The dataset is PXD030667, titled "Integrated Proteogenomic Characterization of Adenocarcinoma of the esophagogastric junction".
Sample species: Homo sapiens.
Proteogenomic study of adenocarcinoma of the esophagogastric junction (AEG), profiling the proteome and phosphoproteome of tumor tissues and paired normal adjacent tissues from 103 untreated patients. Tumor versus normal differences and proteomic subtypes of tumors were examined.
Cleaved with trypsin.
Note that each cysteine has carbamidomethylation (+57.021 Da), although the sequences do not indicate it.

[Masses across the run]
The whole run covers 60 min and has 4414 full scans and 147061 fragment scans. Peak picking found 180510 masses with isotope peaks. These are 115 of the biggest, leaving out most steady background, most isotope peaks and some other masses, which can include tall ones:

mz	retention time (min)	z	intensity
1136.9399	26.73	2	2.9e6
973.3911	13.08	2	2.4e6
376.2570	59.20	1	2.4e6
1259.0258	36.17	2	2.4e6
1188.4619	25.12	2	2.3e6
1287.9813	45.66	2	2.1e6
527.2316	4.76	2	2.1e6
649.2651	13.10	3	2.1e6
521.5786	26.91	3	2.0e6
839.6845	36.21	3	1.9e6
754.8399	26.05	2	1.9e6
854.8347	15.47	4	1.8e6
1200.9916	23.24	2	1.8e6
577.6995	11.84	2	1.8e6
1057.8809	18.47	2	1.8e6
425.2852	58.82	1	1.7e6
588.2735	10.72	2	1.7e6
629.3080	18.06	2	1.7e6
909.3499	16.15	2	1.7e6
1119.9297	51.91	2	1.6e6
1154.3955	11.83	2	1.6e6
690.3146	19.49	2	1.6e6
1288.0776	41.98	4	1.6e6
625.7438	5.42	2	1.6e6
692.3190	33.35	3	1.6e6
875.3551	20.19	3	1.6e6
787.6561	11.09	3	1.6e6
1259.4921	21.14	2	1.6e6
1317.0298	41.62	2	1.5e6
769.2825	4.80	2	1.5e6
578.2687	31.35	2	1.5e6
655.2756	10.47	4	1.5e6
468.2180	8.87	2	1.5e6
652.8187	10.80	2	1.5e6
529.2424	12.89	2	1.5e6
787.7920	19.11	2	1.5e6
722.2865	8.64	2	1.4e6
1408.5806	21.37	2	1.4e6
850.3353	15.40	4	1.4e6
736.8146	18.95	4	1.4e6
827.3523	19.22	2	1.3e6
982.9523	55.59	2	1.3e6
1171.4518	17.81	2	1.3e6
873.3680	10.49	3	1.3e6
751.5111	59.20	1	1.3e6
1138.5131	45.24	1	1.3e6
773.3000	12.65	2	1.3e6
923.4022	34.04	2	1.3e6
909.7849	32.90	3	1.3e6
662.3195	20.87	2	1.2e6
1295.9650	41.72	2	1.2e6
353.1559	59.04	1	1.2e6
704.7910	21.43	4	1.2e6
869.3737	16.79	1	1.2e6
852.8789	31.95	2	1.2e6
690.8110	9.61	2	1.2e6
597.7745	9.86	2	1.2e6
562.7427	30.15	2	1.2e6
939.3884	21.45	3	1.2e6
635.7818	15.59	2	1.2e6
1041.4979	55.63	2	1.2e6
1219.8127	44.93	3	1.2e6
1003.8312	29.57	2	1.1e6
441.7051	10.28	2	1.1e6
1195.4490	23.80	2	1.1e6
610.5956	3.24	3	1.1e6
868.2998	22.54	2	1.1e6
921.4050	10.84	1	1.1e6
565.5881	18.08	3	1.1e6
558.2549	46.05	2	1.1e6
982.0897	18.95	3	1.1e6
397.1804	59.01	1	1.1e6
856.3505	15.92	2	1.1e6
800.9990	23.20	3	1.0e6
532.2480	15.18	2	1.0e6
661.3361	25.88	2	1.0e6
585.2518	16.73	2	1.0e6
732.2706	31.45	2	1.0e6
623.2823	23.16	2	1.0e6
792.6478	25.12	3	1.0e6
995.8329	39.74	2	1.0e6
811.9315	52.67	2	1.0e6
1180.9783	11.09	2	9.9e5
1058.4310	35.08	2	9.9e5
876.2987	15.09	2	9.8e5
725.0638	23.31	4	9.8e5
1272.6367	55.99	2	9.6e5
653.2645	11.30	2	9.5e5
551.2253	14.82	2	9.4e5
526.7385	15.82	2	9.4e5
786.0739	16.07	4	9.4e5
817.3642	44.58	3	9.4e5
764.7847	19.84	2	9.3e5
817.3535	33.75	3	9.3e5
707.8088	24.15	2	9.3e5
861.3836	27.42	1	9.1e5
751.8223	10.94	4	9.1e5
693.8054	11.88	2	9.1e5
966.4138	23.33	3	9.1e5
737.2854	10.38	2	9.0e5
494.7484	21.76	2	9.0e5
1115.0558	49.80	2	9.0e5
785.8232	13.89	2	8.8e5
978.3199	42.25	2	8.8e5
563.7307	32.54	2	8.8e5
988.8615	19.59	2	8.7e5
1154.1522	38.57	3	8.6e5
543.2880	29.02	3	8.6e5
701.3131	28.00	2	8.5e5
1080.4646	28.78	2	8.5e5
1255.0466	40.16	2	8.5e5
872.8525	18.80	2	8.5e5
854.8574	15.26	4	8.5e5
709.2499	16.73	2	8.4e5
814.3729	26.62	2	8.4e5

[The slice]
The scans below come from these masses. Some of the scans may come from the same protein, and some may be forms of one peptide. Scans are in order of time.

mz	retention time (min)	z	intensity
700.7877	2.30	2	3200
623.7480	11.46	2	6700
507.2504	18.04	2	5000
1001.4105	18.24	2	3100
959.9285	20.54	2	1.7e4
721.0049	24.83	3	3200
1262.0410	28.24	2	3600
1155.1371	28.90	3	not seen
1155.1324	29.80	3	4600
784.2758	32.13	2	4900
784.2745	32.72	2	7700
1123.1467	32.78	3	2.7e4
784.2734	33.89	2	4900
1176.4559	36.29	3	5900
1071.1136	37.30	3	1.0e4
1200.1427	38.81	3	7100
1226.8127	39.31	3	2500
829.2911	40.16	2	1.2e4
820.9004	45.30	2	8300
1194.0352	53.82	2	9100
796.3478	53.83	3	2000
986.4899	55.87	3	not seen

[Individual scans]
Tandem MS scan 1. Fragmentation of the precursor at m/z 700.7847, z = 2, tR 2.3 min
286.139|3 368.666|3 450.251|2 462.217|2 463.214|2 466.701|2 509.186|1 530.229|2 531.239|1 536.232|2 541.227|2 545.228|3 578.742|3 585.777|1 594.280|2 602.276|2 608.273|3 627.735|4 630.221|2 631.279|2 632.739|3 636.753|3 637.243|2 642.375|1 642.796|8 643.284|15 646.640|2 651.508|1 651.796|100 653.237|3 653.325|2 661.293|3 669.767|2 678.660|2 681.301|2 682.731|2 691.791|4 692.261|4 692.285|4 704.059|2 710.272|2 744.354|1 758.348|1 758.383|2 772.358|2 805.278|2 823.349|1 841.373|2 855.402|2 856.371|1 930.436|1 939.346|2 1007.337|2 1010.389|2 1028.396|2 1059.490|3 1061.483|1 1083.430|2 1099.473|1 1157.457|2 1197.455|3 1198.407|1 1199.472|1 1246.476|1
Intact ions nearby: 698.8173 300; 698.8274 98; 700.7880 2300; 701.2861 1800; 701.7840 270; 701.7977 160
Ion assignments:
462.217,y4
856.371,y7
1028.396,y9
1157.457,y10
643.284,y11++
545.228,b5
772.358,b7
939.346,b8
1197.455,b10
627.735,b11++
531.239,y5-H3PO4
602.276,y6-H3PO4
758.383,y7-H3PO4
930.436,y9-H3PO4
1010.389,y9-H2O
1059.490,y10-H3PO4
530.229,y10-H3PO4++
594.280,y11-H3PO4++
841.373,b8-H3PO4
1099.473,b10-H3PO4
578.742,b11-H3PO4++
651.796,parent-H3PO4++
691.791,parent-H2O++
692.285,parent-NH3++
Proposed peptides: {"DKEGDRAS[+79.9663]EEGK": "confident"}
Protein: E3 ubiquitin-protein ligase HUWE1 (HUWE1, Q7Z6Z7)

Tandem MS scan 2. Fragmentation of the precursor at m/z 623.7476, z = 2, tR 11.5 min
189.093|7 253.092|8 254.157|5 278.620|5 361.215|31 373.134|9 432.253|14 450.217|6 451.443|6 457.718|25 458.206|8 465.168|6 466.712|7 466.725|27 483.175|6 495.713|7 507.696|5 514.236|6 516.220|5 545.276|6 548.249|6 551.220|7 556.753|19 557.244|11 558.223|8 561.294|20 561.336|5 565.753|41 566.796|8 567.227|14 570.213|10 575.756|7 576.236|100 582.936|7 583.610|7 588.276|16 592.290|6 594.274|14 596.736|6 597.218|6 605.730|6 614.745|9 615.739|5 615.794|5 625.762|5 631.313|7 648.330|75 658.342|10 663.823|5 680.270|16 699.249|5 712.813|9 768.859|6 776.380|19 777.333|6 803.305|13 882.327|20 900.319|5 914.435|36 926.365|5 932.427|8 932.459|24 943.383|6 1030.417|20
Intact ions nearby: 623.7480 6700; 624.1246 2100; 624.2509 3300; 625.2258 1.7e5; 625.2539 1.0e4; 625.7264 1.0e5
Ion assignments:
361.215,y3
432.253,y4
561.294,y5
648.330,y6
776.380,y7
943.383,y8
1030.417,y9
631.313,y6-NH3
926.365,y8-NH3
932.427,y9-H3PO4
466.725,y9-H3PO4++
373.134,b4-H3PO4
614.745,parent-H2O++
Proposed peptides: {"SESS[+79.9663]QSEASVR": "probable", "SES[+79.9663]SQSEASVR": "unlikely"}
Localization is not certain.
Protein: E3 ubiquitin-protein ligase HUWE1 (HUWE1, Q7Z6Z7)

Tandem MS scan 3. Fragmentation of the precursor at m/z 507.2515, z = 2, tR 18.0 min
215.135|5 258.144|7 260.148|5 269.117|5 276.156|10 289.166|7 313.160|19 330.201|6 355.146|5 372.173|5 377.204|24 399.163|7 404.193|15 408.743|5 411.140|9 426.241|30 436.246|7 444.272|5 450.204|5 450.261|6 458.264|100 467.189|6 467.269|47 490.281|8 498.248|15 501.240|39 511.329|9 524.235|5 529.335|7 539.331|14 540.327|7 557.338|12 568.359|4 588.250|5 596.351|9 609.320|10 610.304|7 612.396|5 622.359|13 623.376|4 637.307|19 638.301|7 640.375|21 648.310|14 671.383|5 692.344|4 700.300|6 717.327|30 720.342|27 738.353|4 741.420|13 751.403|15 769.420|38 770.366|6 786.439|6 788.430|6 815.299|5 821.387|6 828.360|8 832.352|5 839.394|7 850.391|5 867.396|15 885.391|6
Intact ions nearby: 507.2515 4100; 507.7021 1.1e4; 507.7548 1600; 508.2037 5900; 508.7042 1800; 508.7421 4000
Ion assignments:
276.156,y2
377.204,y3
490.281,y4
770.366,y6
411.140,b3
637.307,b5
738.353,b6
867.396,b7
258.144,y2-H2O
839.394,y7-H2O
313.160,b3-H3PO4
426.241,b4-H3PO4
539.331,b5-H3PO4
640.375,b6-H3PO4
720.342,b6-H2O
769.420,b7-H3PO4
458.264,parent-H3PO4++
498.248,parent-H2O++
Proposed peptides: {"RSS[+79.9663]LLTEK": "likely", "RS[+79.9663]SLLTEK": "unlikely"}
Localization is not certain.
Protein: E3 ubiquitin-protein ligase HUWE1 (HUWE1, Q7Z6Z7)

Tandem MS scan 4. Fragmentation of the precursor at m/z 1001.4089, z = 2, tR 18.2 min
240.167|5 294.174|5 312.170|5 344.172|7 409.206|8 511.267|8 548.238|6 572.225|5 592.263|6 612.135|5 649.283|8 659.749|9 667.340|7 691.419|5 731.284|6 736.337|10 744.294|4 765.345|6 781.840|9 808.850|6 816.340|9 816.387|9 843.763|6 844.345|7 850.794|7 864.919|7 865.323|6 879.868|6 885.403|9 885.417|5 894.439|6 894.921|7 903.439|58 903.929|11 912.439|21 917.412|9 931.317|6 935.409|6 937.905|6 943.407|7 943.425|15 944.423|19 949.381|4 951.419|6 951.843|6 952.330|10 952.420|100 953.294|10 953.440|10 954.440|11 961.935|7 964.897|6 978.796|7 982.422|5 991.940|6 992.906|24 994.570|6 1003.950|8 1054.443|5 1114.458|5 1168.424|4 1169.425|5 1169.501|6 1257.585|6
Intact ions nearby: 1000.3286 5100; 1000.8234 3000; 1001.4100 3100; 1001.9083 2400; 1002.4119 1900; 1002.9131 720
Ion assignments:
409.206,y3
885.403,y9
781.840,y15++
865.323,y16++
736.337,b7
659.749,b13++
982.422,y10-H2O
816.340,y16-H3PO4++
952.420,parent-H3PO4++
992.906,parent-NH3++
Proposed peptides: {"GSKS[+79.9663]PAKVS[+79.9663]DGGSSSTDFK": "likely"}
Protein: E3 ubiquitin-protein ligase HUWE1 (HUWE1, Q7Z6Z7), if the peptide is right

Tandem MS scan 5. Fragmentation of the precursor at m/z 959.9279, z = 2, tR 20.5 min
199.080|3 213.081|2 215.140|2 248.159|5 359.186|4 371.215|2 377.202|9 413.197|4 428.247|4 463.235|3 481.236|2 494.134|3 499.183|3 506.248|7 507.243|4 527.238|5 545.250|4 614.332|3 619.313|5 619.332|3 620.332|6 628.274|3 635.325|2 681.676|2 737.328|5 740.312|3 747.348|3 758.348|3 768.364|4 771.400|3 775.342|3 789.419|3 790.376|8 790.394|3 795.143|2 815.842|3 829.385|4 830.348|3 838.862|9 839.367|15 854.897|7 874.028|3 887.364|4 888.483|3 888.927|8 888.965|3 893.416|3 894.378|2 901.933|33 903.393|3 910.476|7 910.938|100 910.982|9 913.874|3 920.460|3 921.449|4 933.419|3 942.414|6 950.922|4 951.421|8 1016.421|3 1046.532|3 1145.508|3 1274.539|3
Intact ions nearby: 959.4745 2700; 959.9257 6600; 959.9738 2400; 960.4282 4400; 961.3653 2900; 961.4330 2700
Ion assignments:
248.159,y2
377.202,y3
506.248,y4
619.332,y5
887.364,y7
1016.421,y8
838.862,y14++
903.393,y15++
545.250,b5
775.342,b7
359.186,y3-H2O
1046.532,y9-H3PO4
628.274,y10-H2O++
830.348,y14-NH3++
894.378,y15-H2O++
413.197,b4-H2O
527.238,b5-H2O
215.140,a2
747.348,a7
910.938,parent-H3PO4++
950.922,parent-H2O++
951.421,parent-NH3++
839.367,y14++ M+1
Proposed peptides: {"LESTNTEKETS[+79.9663]LEETK": "possible", "LESTNTEKET[+79.9663]SLEETK": "unlikely"}
Localization is not certain.
Protein: E3 ubiquitin-protein ligase HUWE1 (HUWE1, Q7Z6Z7)

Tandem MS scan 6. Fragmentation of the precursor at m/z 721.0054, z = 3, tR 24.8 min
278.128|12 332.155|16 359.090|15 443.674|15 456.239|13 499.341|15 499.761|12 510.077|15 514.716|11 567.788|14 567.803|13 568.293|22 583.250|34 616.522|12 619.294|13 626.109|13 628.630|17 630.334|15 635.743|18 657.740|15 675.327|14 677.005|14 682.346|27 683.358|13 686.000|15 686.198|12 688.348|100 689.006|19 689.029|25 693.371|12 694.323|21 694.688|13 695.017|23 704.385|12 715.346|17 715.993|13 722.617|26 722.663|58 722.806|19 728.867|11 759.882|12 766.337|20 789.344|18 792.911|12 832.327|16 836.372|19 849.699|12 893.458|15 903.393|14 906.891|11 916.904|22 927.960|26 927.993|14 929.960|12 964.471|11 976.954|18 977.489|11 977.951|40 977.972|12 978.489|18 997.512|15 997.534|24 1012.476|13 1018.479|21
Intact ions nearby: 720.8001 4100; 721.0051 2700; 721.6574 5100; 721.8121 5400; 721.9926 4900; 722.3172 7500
Ion assignments:
630.334,y5
997.512,y9
567.788,y10++
792.911,y14++
893.458,y17++
976.954,y18++
1012.476,y19++
766.337,b15++
927.960,y18-H3PO4++
278.128,b3-H3PO4
688.348,parent-H3PO4+++
Proposed peptides: {"HAS[+79.9663]GGSTVHIHPQAAPVVCR": "possible", "HASGGS[+79.9663]TVHIHPQAAPVVCR": "unlikely"}
Localization is not certain.
Protein: E3 ubiquitin-protein ligase HUWE1 (HUWE1, Q7Z6Z7)

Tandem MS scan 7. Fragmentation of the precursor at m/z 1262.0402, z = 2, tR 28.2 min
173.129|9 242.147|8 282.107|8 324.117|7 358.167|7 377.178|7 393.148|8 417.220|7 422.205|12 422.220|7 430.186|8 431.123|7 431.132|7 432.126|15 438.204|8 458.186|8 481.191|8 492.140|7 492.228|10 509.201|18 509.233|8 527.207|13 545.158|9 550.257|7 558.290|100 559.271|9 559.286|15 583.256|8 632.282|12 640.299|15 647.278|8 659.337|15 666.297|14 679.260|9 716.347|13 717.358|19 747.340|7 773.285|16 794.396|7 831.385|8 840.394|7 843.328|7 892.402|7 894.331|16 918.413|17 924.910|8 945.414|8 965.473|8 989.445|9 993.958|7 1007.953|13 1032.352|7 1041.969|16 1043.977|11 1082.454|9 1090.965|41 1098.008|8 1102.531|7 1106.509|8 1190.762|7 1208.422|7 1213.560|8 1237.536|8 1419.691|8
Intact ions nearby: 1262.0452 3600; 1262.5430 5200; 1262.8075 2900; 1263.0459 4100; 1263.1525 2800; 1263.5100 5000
Ion assignments:
558.290,y5
659.337,y6
716.347,y7
831.385,y8
918.413,y9
989.445,y10
1102.531,y11
1090.965,y21++
1041.969,y21-H3PO4++
1082.454,y21-NH3++
422.205,b4-H2O
509.233,b5-H3PO4
773.285,b7-H2O
892.402,b9-H3PO4
Proposed peptides: {"VDQPS[+79.9663]PSAQDTQSIASDGTPQGEK": "possible", "VDQPSPSAQDTQS[+79.9663]IASDGTPQGEK": "unlikely", "VDQPSPS[+79.9663]AQDTQSIASDGTPQGEK": "unlikely", "VDQPSPSAQDT[+79.9663]QSIASDGTPQGEK": "unlikely"}
Localization is not certain.
Protein: E3 ubiquitin-protein ligase HUWE1 (HUWE1, Q7Z6Z7)

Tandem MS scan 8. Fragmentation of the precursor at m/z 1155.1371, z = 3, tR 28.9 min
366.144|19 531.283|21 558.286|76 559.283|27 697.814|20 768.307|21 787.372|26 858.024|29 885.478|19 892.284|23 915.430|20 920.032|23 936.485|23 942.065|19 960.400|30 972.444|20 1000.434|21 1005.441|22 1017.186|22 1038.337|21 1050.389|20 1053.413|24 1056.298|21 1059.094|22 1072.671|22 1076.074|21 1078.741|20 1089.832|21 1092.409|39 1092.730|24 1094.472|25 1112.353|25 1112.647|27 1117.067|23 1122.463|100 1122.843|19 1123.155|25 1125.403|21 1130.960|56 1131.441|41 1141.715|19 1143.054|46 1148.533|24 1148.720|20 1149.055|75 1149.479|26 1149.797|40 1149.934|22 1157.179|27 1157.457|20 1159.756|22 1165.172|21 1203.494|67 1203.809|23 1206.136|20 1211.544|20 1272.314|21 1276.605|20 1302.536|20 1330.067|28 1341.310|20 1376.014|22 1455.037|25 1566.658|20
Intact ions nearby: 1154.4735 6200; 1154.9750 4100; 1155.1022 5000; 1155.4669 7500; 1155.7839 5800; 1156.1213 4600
Ion assignments:
558.286,y5
1130.960,y21++
960.400,b8
1203.494,b10
1122.463,parent-H3PO4+++
1149.479,parent-NH3+++
Proposed peptides: {"REESPM[+15.9949]DVDQPSPSAQDTQS[+79.9663]IAS[+79.9663]DGTPQGEK": "unlikely", "REESPM[+15.9949]DVDQPS[+79.9663]PSAQDTQSIAS[+79.9663]DGTPQGEK": "unlikely", "REESPM[+15.9949]DVDQPSPSAQDTQSIAS[+79.9663]DGT[+79.9663]PQGEK": "unlikely"}
Localization is not certain.
Protein: E3 ubiquitin-protein ligase HUWE1 (HUWE1, Q7Z6Z7), if the peptide is right

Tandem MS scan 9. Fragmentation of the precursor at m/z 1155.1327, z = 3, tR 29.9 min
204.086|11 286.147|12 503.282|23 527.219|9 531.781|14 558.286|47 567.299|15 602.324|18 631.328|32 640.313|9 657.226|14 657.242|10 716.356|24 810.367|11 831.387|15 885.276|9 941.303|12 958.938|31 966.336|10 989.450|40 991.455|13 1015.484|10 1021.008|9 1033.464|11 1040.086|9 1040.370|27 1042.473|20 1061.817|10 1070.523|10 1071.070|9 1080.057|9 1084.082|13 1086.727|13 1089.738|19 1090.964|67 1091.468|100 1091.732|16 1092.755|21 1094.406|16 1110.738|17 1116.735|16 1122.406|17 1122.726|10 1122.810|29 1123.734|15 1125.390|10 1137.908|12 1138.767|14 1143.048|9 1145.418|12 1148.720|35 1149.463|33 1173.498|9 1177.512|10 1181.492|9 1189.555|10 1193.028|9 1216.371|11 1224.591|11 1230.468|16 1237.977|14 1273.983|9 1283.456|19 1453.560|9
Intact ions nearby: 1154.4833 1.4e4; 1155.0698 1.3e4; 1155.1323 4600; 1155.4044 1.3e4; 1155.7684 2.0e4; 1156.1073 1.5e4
Ion assignments:
558.286,y5
716.356,y7
831.387,y8
989.450,y10
1189.555,y12
958.938,y19++
1090.964,y21++
286.147,b2
941.303,b7
1040.370,b8
1283.456,b10
1137.908,b19++
1237.977,b21++
1453.560,b26++
1149.463,parent-NH3+++
1091.468,y21++ M+1
Proposed peptides: {"REES[+79.9663]PM[+15.9949]DVDQPS[+79.9663]PSAQDTQSIASDGTPQGEK": "likely", "REES[+79.9663]PM[+15.9949]DVDQPSPS[+79.9663]AQDTQSIASDGTPQGEK": "unlikely"}
Localization is not certain.
Protein: E3 ubiquitin-protein ligase HUWE1 (HUWE1, Q7Z6Z7)

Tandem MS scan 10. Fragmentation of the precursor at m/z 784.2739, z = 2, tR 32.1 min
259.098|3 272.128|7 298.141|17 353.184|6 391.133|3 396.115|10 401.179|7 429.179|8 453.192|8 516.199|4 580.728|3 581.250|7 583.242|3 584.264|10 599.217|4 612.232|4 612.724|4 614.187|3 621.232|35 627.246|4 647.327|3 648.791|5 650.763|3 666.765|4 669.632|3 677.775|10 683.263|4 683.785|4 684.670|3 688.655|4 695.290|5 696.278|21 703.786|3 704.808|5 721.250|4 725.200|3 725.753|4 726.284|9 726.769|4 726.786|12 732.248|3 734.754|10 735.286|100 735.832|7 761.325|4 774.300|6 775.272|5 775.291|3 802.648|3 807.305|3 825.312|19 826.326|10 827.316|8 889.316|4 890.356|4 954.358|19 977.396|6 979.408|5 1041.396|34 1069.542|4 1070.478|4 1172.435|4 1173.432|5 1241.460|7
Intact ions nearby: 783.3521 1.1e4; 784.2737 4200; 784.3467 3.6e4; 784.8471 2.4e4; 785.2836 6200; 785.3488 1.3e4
Ion assignments:
453.192,y3
581.250,y4
696.278,y5
825.312,y6
954.358,y7
1041.396,y8
1172.435,y9
726.769,y11++
396.115,b3
614.187,b5
761.325,y6-CH4SO
807.305,y6-H2O
977.396,y8-CH4SO
1241.460,y10-H3PO4
621.232,y10-H3PO4++
677.775,y11-H3PO4++
298.141,b3-H3PO4
429.179,b4-H3PO4
774.300,b7-H3PO4
889.316,b8-H3PO4
735.286,parent-H3PO4++
775.272,parent-H2O++
1173.432,y9 M+1
Proposed peptides: {"DLS[+79.9663]MSEEDQM[+15.9949]MR": "possible", "DLS[+79.9663]MSEEDQMM[+15.9949]R": "possible"}
Localization is not certain.
Protein: E3 ubiquitin-protein ligase HUWE1 (HUWE1, Q7Z6Z7)

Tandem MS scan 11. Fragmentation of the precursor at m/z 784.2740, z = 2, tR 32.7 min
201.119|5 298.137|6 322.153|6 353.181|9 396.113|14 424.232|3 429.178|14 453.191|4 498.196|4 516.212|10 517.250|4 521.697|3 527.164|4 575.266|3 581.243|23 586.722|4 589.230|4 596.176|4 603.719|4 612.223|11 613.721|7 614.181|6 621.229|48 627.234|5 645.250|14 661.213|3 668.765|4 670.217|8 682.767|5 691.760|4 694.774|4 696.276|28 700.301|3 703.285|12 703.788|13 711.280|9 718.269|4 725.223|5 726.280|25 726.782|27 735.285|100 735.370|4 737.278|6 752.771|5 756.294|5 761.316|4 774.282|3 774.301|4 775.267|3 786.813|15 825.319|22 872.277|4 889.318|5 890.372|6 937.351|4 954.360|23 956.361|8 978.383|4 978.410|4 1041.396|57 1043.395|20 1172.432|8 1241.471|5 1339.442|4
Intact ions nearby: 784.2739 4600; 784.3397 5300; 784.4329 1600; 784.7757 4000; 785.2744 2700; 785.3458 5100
Ion assignments:
322.153,y2
453.191,y3
581.243,y4
696.276,y5
825.319,y6
954.360,y7
1041.396,y8
1172.432,y9
586.722,y9++
1339.442,y10
670.217,y10++
396.113,b3
614.181,b5
872.277,b7
517.250,y4-CH4SO
761.316,y6-CH4SO
1241.471,y10-H3PO4
621.229,y10-H3PO4++
661.213,y10-H2O++
298.137,b3-H3PO4
429.178,b4-H3PO4
516.212,b5-H3PO4
596.176,b5-H2O
645.250,b6-H3PO4
725.223,b6-H2O
774.301,b7-H3PO4
889.318,b8-H3PO4
201.119,a2
735.285,parent-H3PO4++
775.267,parent-H2O++
Proposed peptides: {"DLS[+79.9663]MSEEDQMM[+15.9949]R": "probable", "DLS[+79.9663]MSEEDQM[+15.9949]MR": "unlikely"}
Localization is not certain.
Protein: E3 ubiquitin-protein ligase HUWE1 (HUWE1, Q7Z6Z7)

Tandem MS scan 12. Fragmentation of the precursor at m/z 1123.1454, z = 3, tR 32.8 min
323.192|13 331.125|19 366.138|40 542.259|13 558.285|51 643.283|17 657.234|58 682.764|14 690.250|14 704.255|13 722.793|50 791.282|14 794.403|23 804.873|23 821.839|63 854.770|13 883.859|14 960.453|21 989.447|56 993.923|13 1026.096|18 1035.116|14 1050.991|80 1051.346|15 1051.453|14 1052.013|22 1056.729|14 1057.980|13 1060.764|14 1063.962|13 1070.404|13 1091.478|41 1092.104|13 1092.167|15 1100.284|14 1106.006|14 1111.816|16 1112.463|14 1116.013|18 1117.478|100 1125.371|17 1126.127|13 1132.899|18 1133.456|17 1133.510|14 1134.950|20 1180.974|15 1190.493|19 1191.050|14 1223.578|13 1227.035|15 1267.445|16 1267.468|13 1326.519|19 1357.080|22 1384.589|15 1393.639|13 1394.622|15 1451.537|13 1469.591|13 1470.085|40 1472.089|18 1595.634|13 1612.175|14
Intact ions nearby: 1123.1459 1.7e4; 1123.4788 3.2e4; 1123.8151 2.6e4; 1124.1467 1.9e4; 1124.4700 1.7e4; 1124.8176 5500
Ion assignments:
558.285,y5
989.447,y10
1050.991,y21++
1393.639,y27++
1267.468,b10
682.764,b11++
1451.537,b12
1133.456,b20++
1326.519,b24++
1106.006,y22-H2O++
331.125,b5-H2O++
1180.974,b21-H2O++
1117.478,parent-NH3+++
Proposed peptides: {"REES[+79.9663]PMDVDQPSPSAQDTQSIASDGTPQGEK": "probable"}
Protein: E3 ubiquitin-protein ligase HUWE1 (HUWE1, Q7Z6Z7)

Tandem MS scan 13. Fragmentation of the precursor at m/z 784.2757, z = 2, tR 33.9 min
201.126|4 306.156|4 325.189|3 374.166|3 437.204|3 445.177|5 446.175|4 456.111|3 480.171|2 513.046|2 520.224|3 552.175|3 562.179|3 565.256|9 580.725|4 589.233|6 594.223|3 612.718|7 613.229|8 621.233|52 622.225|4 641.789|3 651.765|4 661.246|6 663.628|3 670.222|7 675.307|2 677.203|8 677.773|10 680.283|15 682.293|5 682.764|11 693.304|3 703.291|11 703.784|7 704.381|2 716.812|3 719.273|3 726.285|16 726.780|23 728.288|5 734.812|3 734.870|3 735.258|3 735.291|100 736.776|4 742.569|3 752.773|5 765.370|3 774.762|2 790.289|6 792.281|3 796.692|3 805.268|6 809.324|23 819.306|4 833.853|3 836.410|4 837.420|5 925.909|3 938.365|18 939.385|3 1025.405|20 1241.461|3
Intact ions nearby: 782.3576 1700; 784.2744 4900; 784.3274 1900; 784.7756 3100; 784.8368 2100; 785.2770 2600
Ion assignments:
306.156,y2
437.204,y3
565.256,y4
680.283,y5
809.324,y6
938.365,y7
1025.405,y8
670.222,y10++
1241.461,y10-H3PO4
621.233,y10-H3PO4++
677.773,y11-H3PO4++
445.177,b4-H3PO4
661.246,b6-H3PO4
790.289,b7-H3PO4
201.126,a2
735.291,parent-H3PO4++
Proposed peptides: {"DLS[+79.9663]M[+15.9949]SEEDQMMR": "confident"}
Protein: E3 ubiquitin-protein ligase HUWE1 (HUWE1, Q7Z6Z7)

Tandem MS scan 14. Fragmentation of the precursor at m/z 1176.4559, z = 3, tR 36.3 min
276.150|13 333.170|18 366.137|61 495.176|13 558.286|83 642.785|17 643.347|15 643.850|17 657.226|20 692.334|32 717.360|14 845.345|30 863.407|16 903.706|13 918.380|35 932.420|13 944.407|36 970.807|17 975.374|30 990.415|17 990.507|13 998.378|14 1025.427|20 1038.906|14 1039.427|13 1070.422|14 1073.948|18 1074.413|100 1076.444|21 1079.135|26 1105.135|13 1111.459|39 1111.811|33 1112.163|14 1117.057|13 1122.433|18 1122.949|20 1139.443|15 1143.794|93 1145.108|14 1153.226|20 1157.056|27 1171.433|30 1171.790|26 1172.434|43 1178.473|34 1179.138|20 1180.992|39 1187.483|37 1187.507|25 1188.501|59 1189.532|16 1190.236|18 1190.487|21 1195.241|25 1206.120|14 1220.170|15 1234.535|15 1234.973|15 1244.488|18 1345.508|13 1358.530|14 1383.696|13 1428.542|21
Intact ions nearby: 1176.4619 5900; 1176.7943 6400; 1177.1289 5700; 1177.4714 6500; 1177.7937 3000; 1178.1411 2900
Ion assignments:
276.150,y2
333.170,y3
558.286,y5
998.378,y9
1038.906,y19++
1234.973,y22++
845.345,b7
944.407,b8
1187.507,b10
642.785,b11++
975.374,b17++
1180.992,b21-H3PO4++
1143.794,parent-H3PO4+++
Proposed peptides: {"REESPMDVDQPS[+79.9663]PSAQDTQS[+79.9663]IAS[+79.9663]DGTPQGEK": "unlikely", "REESPMDVDQPS[+79.9663]PSAQDTQS[+79.9663]IASDGT[+79.9663]PQGEK": "unlikely", "REESPMDVDQPS[+79.9663]PSAQDT[+79.9663]QSIAS[+79.9663]DGTPQGEK": "unlikely"}
Localization is not certain.
Protein: E3 ubiquitin-protein ligase HUWE1 (HUWE1, Q7Z6Z7), if the peptide is right

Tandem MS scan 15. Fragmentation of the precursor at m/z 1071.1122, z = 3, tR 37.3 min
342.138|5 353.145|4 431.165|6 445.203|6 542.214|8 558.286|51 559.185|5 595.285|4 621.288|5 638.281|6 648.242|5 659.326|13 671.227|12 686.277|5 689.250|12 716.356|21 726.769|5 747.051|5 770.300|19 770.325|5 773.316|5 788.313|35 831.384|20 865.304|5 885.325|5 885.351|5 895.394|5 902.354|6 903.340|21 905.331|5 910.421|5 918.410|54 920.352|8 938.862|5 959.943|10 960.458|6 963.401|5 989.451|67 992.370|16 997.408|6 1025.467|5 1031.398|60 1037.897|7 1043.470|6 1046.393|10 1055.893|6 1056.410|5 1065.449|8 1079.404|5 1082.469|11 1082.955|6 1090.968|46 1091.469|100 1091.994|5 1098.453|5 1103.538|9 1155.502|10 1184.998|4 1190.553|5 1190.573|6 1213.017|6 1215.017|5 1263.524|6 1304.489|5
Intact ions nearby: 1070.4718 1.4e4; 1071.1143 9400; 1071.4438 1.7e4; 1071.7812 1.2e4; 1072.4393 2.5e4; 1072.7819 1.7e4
Ion assignments:
558.286,y5
659.326,y6
716.356,y7
831.384,y8
918.410,y9
989.451,y10
595.285,y12++
910.421,y18++
1090.968,y21++
689.250,b6
788.313,b7
903.340,b8
1031.398,b9
1082.469,y21-NH3++
671.227,b6-H2O
770.300,b7-H2O
885.325,b8-H2O
1065.449,parent-NH3+++
648.242,internal-PS[+79.9663]PSAQ
686.277,internal-PMDVDQ
1091.469,y21++ M+1
Proposed peptides: {"EESPMDVDQPS[+79.9663]PSAQDTQSIASDGTPQGEK": "possible", "EESPMDVDQPSPSAQDTQS[+79.9663]IASDGTPQGEK": "unlikely", "EESPMDVDQPSPSAQDT[+79.9663]QSIASDGTPQGEK": "unlikely", "EESPMDVDQPSPS[+79.9663]AQDTQSIASDGTPQGEK": "unlikely"}
Localization is not certain.
Protein: E3 ubiquitin-protein ligase HUWE1 (HUWE1, Q7Z6Z7)

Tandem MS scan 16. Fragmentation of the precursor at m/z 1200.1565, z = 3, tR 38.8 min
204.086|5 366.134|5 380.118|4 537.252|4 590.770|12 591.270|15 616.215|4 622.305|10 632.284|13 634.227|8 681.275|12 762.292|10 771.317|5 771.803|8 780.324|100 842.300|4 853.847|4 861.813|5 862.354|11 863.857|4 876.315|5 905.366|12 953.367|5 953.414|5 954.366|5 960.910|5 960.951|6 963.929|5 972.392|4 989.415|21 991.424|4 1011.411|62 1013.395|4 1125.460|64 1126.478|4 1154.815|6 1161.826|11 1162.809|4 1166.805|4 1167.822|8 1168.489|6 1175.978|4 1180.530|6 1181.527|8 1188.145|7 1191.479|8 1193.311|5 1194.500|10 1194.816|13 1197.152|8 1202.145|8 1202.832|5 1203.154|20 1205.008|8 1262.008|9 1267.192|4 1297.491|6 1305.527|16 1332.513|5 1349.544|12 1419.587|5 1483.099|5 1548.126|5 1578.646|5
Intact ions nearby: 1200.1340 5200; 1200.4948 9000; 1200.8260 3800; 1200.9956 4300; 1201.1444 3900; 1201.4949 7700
Ion assignments:
622.305,y6
1180.530,y12
590.770,y12++
681.275,y13++
780.324,y15++
905.366,y17++
1011.411,y19++
1125.460,y21++
1175.978,y22++
1262.008,y24++
1305.527,y25++
1483.099,y28++
634.227,b6
762.292,b7
989.415,b9
1191.479,b11
1349.544,b13
632.284,y13-H3PO4++
771.317,y15-H2O++
771.803,y15-NH3++
954.366,y18-NH3++
616.215,b6-H2O
972.392,b9-NH3
1332.513,b13-NH3
380.118,internal-PTT[+79.9663]
591.270,y12++ M+1
1181.527,y12 M+1
Proposed peptides: {"SNDSTEQNLSDGTPMPDSYPTT[+79.9663]PSSTDAATSESK": "likely", "SNDSTEQNLSDGTPMPDSY[+79.9663]PTTPSSTDAATSESK": "unlikely"}
Localization is not certain.
Protein: E3 ubiquitin-protein ligase HUWE1 (HUWE1, Q7Z6Z7)

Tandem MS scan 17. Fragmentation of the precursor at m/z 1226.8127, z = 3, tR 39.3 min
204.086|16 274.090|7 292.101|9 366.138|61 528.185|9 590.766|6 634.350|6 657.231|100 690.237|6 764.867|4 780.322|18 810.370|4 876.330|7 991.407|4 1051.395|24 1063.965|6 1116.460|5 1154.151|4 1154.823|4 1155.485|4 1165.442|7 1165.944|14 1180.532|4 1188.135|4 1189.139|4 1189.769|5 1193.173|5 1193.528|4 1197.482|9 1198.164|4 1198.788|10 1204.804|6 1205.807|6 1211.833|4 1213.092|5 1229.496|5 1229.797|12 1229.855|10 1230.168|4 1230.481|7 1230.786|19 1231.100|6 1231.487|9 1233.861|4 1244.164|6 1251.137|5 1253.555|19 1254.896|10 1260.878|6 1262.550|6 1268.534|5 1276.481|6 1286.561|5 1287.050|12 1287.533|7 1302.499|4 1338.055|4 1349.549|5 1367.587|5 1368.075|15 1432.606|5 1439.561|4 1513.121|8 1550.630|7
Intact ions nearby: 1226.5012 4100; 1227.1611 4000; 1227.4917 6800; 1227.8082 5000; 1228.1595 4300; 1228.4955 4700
Ion assignments:
1180.532,y12
590.766,y12++
780.322,y15++
1051.395,y19++
1165.442,y21++
876.330,b8
1349.549,b13
1116.460,y21-H3PO4++
1230.481,b12-H2O
1231.487,b12-NH3
1165.944,y21++ M+1
Proposed peptides: {"SNDSTEQNLSDGTPMPDS[+79.9663]YPTT[+79.9663]PSSTDAATSESK": "unlikely", "SNDSTEQNLSDGTPMPDSY[+79.9663]PTT[+79.9663]PSSTDAATSESK": "unlikely", "SNDSTEQNLSDGTPMPDS[+79.9663]YPT[+79.9663]TPSSTDAATSESK": "unlikely"}
Localization is not certain.
Protein: E3 ubiquitin-protein ligase HUWE1 (HUWE1, Q7Z6Z7), if the peptide is right

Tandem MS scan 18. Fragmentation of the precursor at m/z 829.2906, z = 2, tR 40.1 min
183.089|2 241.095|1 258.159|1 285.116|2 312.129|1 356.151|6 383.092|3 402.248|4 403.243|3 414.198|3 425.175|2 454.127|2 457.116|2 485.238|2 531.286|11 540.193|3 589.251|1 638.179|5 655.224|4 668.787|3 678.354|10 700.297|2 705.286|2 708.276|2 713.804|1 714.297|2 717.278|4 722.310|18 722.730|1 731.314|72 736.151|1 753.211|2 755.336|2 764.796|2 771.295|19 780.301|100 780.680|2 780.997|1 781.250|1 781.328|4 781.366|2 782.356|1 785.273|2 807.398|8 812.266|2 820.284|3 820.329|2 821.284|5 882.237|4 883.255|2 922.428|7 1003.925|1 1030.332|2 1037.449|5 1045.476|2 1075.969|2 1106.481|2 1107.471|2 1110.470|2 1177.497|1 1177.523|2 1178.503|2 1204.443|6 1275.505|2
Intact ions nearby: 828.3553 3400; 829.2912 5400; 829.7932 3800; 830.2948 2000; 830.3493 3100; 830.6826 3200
Ion assignments:
402.248,y3
531.286,y4
678.354,y5
807.398,y6
922.428,y7
1037.449,y8
1204.443,y9
1275.505,y10
717.278,y12++
383.092,b4
454.127,b5
736.151,b7
1106.481,y9-H3PO4
1177.523,y10-H3PO4
589.251,y10-H3PO4++
708.276,y12-H2O++
285.116,b4-H3PO4
356.151,b5-H3PO4
638.179,b7-H3PO4
753.211,b8-H3PO4
882.237,b9-H3PO4
780.301,parent-H3PO4++
820.284,parent-H2O++
Proposed peptides: {"GS[+79.9663]GTAS[+79.9663]DDEFENLR": "possible", "GSGT[+79.9663]AS[+79.9663]DDEFENLR": "possible"}
Localization is not certain.
Protein: E3 ubiquitin-protein ligase HUWE1 (HUWE1, Q7Z6Z7)

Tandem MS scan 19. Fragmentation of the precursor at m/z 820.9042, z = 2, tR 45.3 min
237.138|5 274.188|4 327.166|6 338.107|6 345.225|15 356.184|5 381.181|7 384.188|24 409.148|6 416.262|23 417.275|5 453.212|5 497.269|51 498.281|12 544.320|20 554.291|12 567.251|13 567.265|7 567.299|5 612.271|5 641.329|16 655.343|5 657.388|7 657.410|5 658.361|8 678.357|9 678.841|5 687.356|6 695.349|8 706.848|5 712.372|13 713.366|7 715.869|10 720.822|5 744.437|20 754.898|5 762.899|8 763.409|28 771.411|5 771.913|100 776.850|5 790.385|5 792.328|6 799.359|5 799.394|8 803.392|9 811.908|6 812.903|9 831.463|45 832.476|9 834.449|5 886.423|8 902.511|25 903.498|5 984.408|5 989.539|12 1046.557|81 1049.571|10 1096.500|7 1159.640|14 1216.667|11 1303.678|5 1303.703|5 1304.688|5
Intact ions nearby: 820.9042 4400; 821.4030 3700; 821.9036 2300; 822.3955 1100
Ion assignments:
274.188,y2
345.225,y3
416.262,y4
544.320,y5
657.410,y6
744.437,y7
831.463,y8
902.511,y9
989.539,y10
1046.557,y11
1159.640,y12
1216.667,y13
1303.703,y14
338.107,b3
984.408,b11
327.166,b4-H3PO4
384.188,b5-H3PO4
497.269,b6-H3PO4
554.291,b7-H3PO4
641.329,b8-H3PO4
712.372,b9-H3PO4
792.328,b9-H2O
799.394,b10-H3PO4
886.423,b11-H3PO4
771.913,parent-H3PO4++
811.908,parent-H2O++
Proposed peptides: {"LGS[+79.9663]SGLGSASSIQAAVR": "probable", "LGSS[+79.9663]GLGSASSIQAAVR": "unlikely"}
Localization is not certain.
Protein: E3 ubiquitin-protein ligase HUWE1 (HUWE1, Q7Z6Z7)

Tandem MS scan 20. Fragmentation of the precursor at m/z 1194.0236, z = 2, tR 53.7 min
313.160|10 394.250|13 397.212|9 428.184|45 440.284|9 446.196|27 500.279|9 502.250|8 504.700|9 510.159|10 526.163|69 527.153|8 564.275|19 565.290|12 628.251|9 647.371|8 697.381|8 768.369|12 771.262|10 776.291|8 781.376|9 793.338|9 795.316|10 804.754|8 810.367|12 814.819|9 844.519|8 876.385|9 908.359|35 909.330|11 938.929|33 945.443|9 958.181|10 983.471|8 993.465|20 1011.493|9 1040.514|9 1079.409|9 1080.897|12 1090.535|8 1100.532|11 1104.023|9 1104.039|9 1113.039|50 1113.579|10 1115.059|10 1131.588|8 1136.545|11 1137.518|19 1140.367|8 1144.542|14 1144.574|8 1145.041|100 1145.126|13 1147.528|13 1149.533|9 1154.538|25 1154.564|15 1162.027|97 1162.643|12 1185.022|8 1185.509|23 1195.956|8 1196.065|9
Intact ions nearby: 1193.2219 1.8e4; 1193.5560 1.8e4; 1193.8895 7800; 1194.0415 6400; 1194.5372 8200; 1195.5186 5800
Ion assignments:
564.275,y4
993.465,y9
526.163,b4
793.338,b7
908.359,b8
500.279,y4-CH4SO
313.160,b3-H3PO4
428.184,b4-H3PO4
776.291,b7-NH3
810.367,b8-H3PO4
1145.041,parent-H3PO4++
1162.027,parent-CH4SO++
1185.022,parent-H2O++
1185.509,parent-NH3++
Proposed peptides: {"RS[+79.9663]SDPLGDTASNLGSAVDELM[+15.9949]R": "possible", "RSS[+79.9663]DPLGDTASNLGSAVDELM[+15.9949]R": "possible"}
Localization is not certain.
Protein: E3 ubiquitin-protein ligase HUWE1 (HUWE1, Q7Z6Z7)

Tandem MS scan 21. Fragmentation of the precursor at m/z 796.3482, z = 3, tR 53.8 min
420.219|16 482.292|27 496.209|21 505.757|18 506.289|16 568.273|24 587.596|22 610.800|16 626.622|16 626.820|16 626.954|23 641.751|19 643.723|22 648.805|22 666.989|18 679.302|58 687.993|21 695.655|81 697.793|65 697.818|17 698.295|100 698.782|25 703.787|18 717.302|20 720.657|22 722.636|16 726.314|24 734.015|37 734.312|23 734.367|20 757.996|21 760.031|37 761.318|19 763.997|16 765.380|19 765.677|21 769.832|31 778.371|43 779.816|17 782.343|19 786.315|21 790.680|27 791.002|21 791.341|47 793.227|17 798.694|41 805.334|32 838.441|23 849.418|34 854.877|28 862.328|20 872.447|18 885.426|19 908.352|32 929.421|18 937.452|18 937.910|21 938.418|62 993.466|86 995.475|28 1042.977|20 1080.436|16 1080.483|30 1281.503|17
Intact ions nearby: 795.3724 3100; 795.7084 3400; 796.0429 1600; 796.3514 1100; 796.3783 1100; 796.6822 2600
Ion assignments:
679.302,y5
778.371,y6
849.418,y7
993.466,y9
610.800,y11++
908.352,b8
1080.436,b10
1281.503,b12
697.793,b13++
726.314,b14++
769.832,b15++
805.334,b16++
854.877,b17++
872.447,y8-CH4SO
648.805,b13-H3PO4++
717.302,b14-H2O++
761.318,b15-NH3++
790.680,parent-NH3+++
698.295,b13++ M+1
Proposed peptides: {"RSS[+79.9663]DPLGDTASNLGSAVDELM[+15.9949]R": "possible", "RS[+79.9663]SDPLGDTASNLGSAVDELM[+15.9949]R": "unlikely"}
Localization is not certain.
Protein: E3 ubiquitin-protein ligase HUWE1 (HUWE1, Q7Z6Z7)

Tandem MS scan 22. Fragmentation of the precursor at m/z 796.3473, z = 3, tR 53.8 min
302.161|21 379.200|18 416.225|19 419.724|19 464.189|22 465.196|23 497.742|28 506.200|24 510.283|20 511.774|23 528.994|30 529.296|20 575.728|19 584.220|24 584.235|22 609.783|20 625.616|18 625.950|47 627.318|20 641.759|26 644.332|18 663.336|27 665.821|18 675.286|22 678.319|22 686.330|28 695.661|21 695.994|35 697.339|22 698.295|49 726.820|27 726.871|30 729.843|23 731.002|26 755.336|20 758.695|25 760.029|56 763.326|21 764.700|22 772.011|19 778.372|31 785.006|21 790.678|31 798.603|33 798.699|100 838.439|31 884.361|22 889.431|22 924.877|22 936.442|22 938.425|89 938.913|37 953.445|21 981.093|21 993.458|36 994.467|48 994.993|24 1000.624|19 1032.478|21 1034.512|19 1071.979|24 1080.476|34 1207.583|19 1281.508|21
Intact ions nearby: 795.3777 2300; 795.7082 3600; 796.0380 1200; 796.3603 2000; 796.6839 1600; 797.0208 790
Ion assignments:
778.372,y6
936.442,y8
993.458,y9
584.235,b11++
1281.508,b12
575.728,b11-NH3++
790.678,parent-NH3+++
Proposed peptides: {"RSSDPLGDT[+79.9663]ASNLGSAVDELM[+15.9949]R": "unlikely", "RSS[+79.9663]DPLGDTASNLGSAVDELM[+15.9949]R": "unlikely", "RSSDPLGDTAS[+79.9663]NLGSAVDELM[+15.9949]R": "unlikely", "RS[+79.9663]SDPLGDTASNLGSAVDELM[+15.9949]R": "unlikely"}
Localization is not certain.
Protein: E3 ubiquitin-protein ligase HUWE1 (HUWE1, Q7Z6Z7), if the peptide is right

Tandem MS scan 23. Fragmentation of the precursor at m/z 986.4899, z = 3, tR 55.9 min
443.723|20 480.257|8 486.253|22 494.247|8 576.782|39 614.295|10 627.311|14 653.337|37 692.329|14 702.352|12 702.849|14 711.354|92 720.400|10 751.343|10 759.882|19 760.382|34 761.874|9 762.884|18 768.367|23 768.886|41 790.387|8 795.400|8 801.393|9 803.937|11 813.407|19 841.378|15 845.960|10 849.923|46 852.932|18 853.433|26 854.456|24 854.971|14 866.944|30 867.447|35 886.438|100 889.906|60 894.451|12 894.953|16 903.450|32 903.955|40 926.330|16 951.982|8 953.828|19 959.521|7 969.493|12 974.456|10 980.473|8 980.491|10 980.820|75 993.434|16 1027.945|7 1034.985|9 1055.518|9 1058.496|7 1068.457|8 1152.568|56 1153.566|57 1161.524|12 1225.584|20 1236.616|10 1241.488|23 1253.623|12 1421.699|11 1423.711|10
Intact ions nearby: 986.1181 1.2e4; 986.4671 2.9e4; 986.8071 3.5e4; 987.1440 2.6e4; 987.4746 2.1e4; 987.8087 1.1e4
Ion assignments:
653.337,y5
768.367,y6
1055.518,y9
1152.568,y10
576.782,y10++
1253.623,y11
627.311,y11++
1421.699,y13
711.354,y13++
761.874,y14++
866.944,y16++
1236.616,y23++
486.253,b4
1225.584,b11
768.886,b14++
852.932,b16++
903.450,b17++
951.982,b18++
751.343,y6-NH3
702.352,y13-H2O++
702.849,y13-NH3++
760.382,b7-NH3
959.521,b9-H3PO4
480.257,b9-H3PO4++
759.882,b14-H2O++
803.937,b16-H3PO4++
854.456,b17-H3PO4++
894.451,b17-H2O++
894.953,b17-NH3++
953.828,parent-H3PO4+++
980.491,parent-H2O+++
980.820,parent-NH3+++
853.433,b16++ M+1
867.447,y16++ M+1
903.955,b17++ M+1
1153.566,y10 M+1
Proposed peptides: {"IKDEPPPLS[+79.9663]PAPLTPATPSSLDPFFSR": "probable"}
Protein: E3 ubiquitin-protein ligase HUWE1 (HUWE1, Q7Z6Z7)

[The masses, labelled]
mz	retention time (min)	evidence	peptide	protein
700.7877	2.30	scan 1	DKEGDRAS[+79.9663]EEGK	HUWE1
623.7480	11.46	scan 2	SESS[+79.9663]QSEASVR (site uncertain)	HUWE1
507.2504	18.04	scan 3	RSS[+79.9663]LLTEK (site uncertain)	HUWE1
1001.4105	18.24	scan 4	GSKS[+79.9663]PAKVS[+79.9663]DGGSSSTDFK (uncertain)	HUWE1, if the peptide is right
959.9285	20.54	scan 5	LESTNTEKETS[+79.9663]LEETK (site uncertain)	HUWE1
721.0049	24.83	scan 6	HAS[+79.9663]GGSTVHIHPQAAPVVCR (site uncertain)	HUWE1
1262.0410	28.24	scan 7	VDQPS[+79.9663]PSAQDTQSIASDGTPQGEK (site uncertain)	HUWE1
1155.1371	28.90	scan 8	REESPM[+15.9949]DVDQPSPSAQDTQS[+79.9663]IAS[+79.9663]DGTPQGEK (only a guess)	HUWE1, if the peptide is right
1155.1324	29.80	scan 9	REES[+79.9663]PM[+15.9949]DVDQPS[+79.9663]PSAQDTQSIASDGTPQGEK (site uncertain)	HUWE1
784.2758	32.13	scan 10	DLS[+79.9663]MSEEDQM[+15.9949]MR (site uncertain)	HUWE1
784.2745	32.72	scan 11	DLS[+79.9663]MSEEDQMM[+15.9949]R (site uncertain)	HUWE1
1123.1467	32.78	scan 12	REES[+79.9663]PMDVDQPSPSAQDTQSIASDGTPQGEK	HUWE1
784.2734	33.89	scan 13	DLS[+79.9663]M[+15.9949]SEEDQMMR	HUWE1
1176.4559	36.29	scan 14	REESPMDVDQPS[+79.9663]PSAQDTQS[+79.9663]IAS[+79.9663]DGTPQGEK (only a guess)	HUWE1, if the peptide is right
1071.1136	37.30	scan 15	EESPMDVDQPS[+79.9663]PSAQDTQSIASDGTPQGEK (site uncertain)	HUWE1
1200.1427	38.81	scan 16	SNDSTEQNLSDGTPMPDSYPTT[+79.9663]PSSTDAATSESK (site uncertain)	HUWE1
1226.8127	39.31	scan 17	SNDSTEQNLSDGTPMPDS[+79.9663]YPTT[+79.9663]PSSTDAATSESK (only a guess)	HUWE1, if the peptide is right
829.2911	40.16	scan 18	GS[+79.9663]GTAS[+79.9663]DDEFENLR (site uncertain)	HUWE1
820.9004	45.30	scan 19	LGS[+79.9663]SGLGSASSIQAAVR (site uncertain)	HUWE1
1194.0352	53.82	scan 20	RS[+79.9663]SDPLGDTASNLGSAVDELM[+15.9949]R (site uncertain)	HUWE1
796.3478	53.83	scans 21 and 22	RSS[+79.9663]DPLGDTASNLGSAVDELM[+15.9949]R (site uncertain)	HUWE1
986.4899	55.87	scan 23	IKDEPPPLS[+79.9663]PAPLTPATPSSLDPFFSR	HUWE1

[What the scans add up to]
- Scans 1, 2, 3, 5, 6, 7, 9, 10, 11, 12, 13, 15, 16, 18, 19, 20, 21 and 23: 14 peptides of E3 ubiquitin-protein ligase HUWE1 (HUWE1, Q7Z6Z7). These scans cover residues 647-668, 1366-1377, 1726-1741, 1902-1915, 2045-2056, 2726-2759, 3315-3334, 3445-3452, 3750-3766, 3794-3835 and 3911-3937 of its 4374 residues. Scans 4, 8, 14, 17 and 22 may belong here too.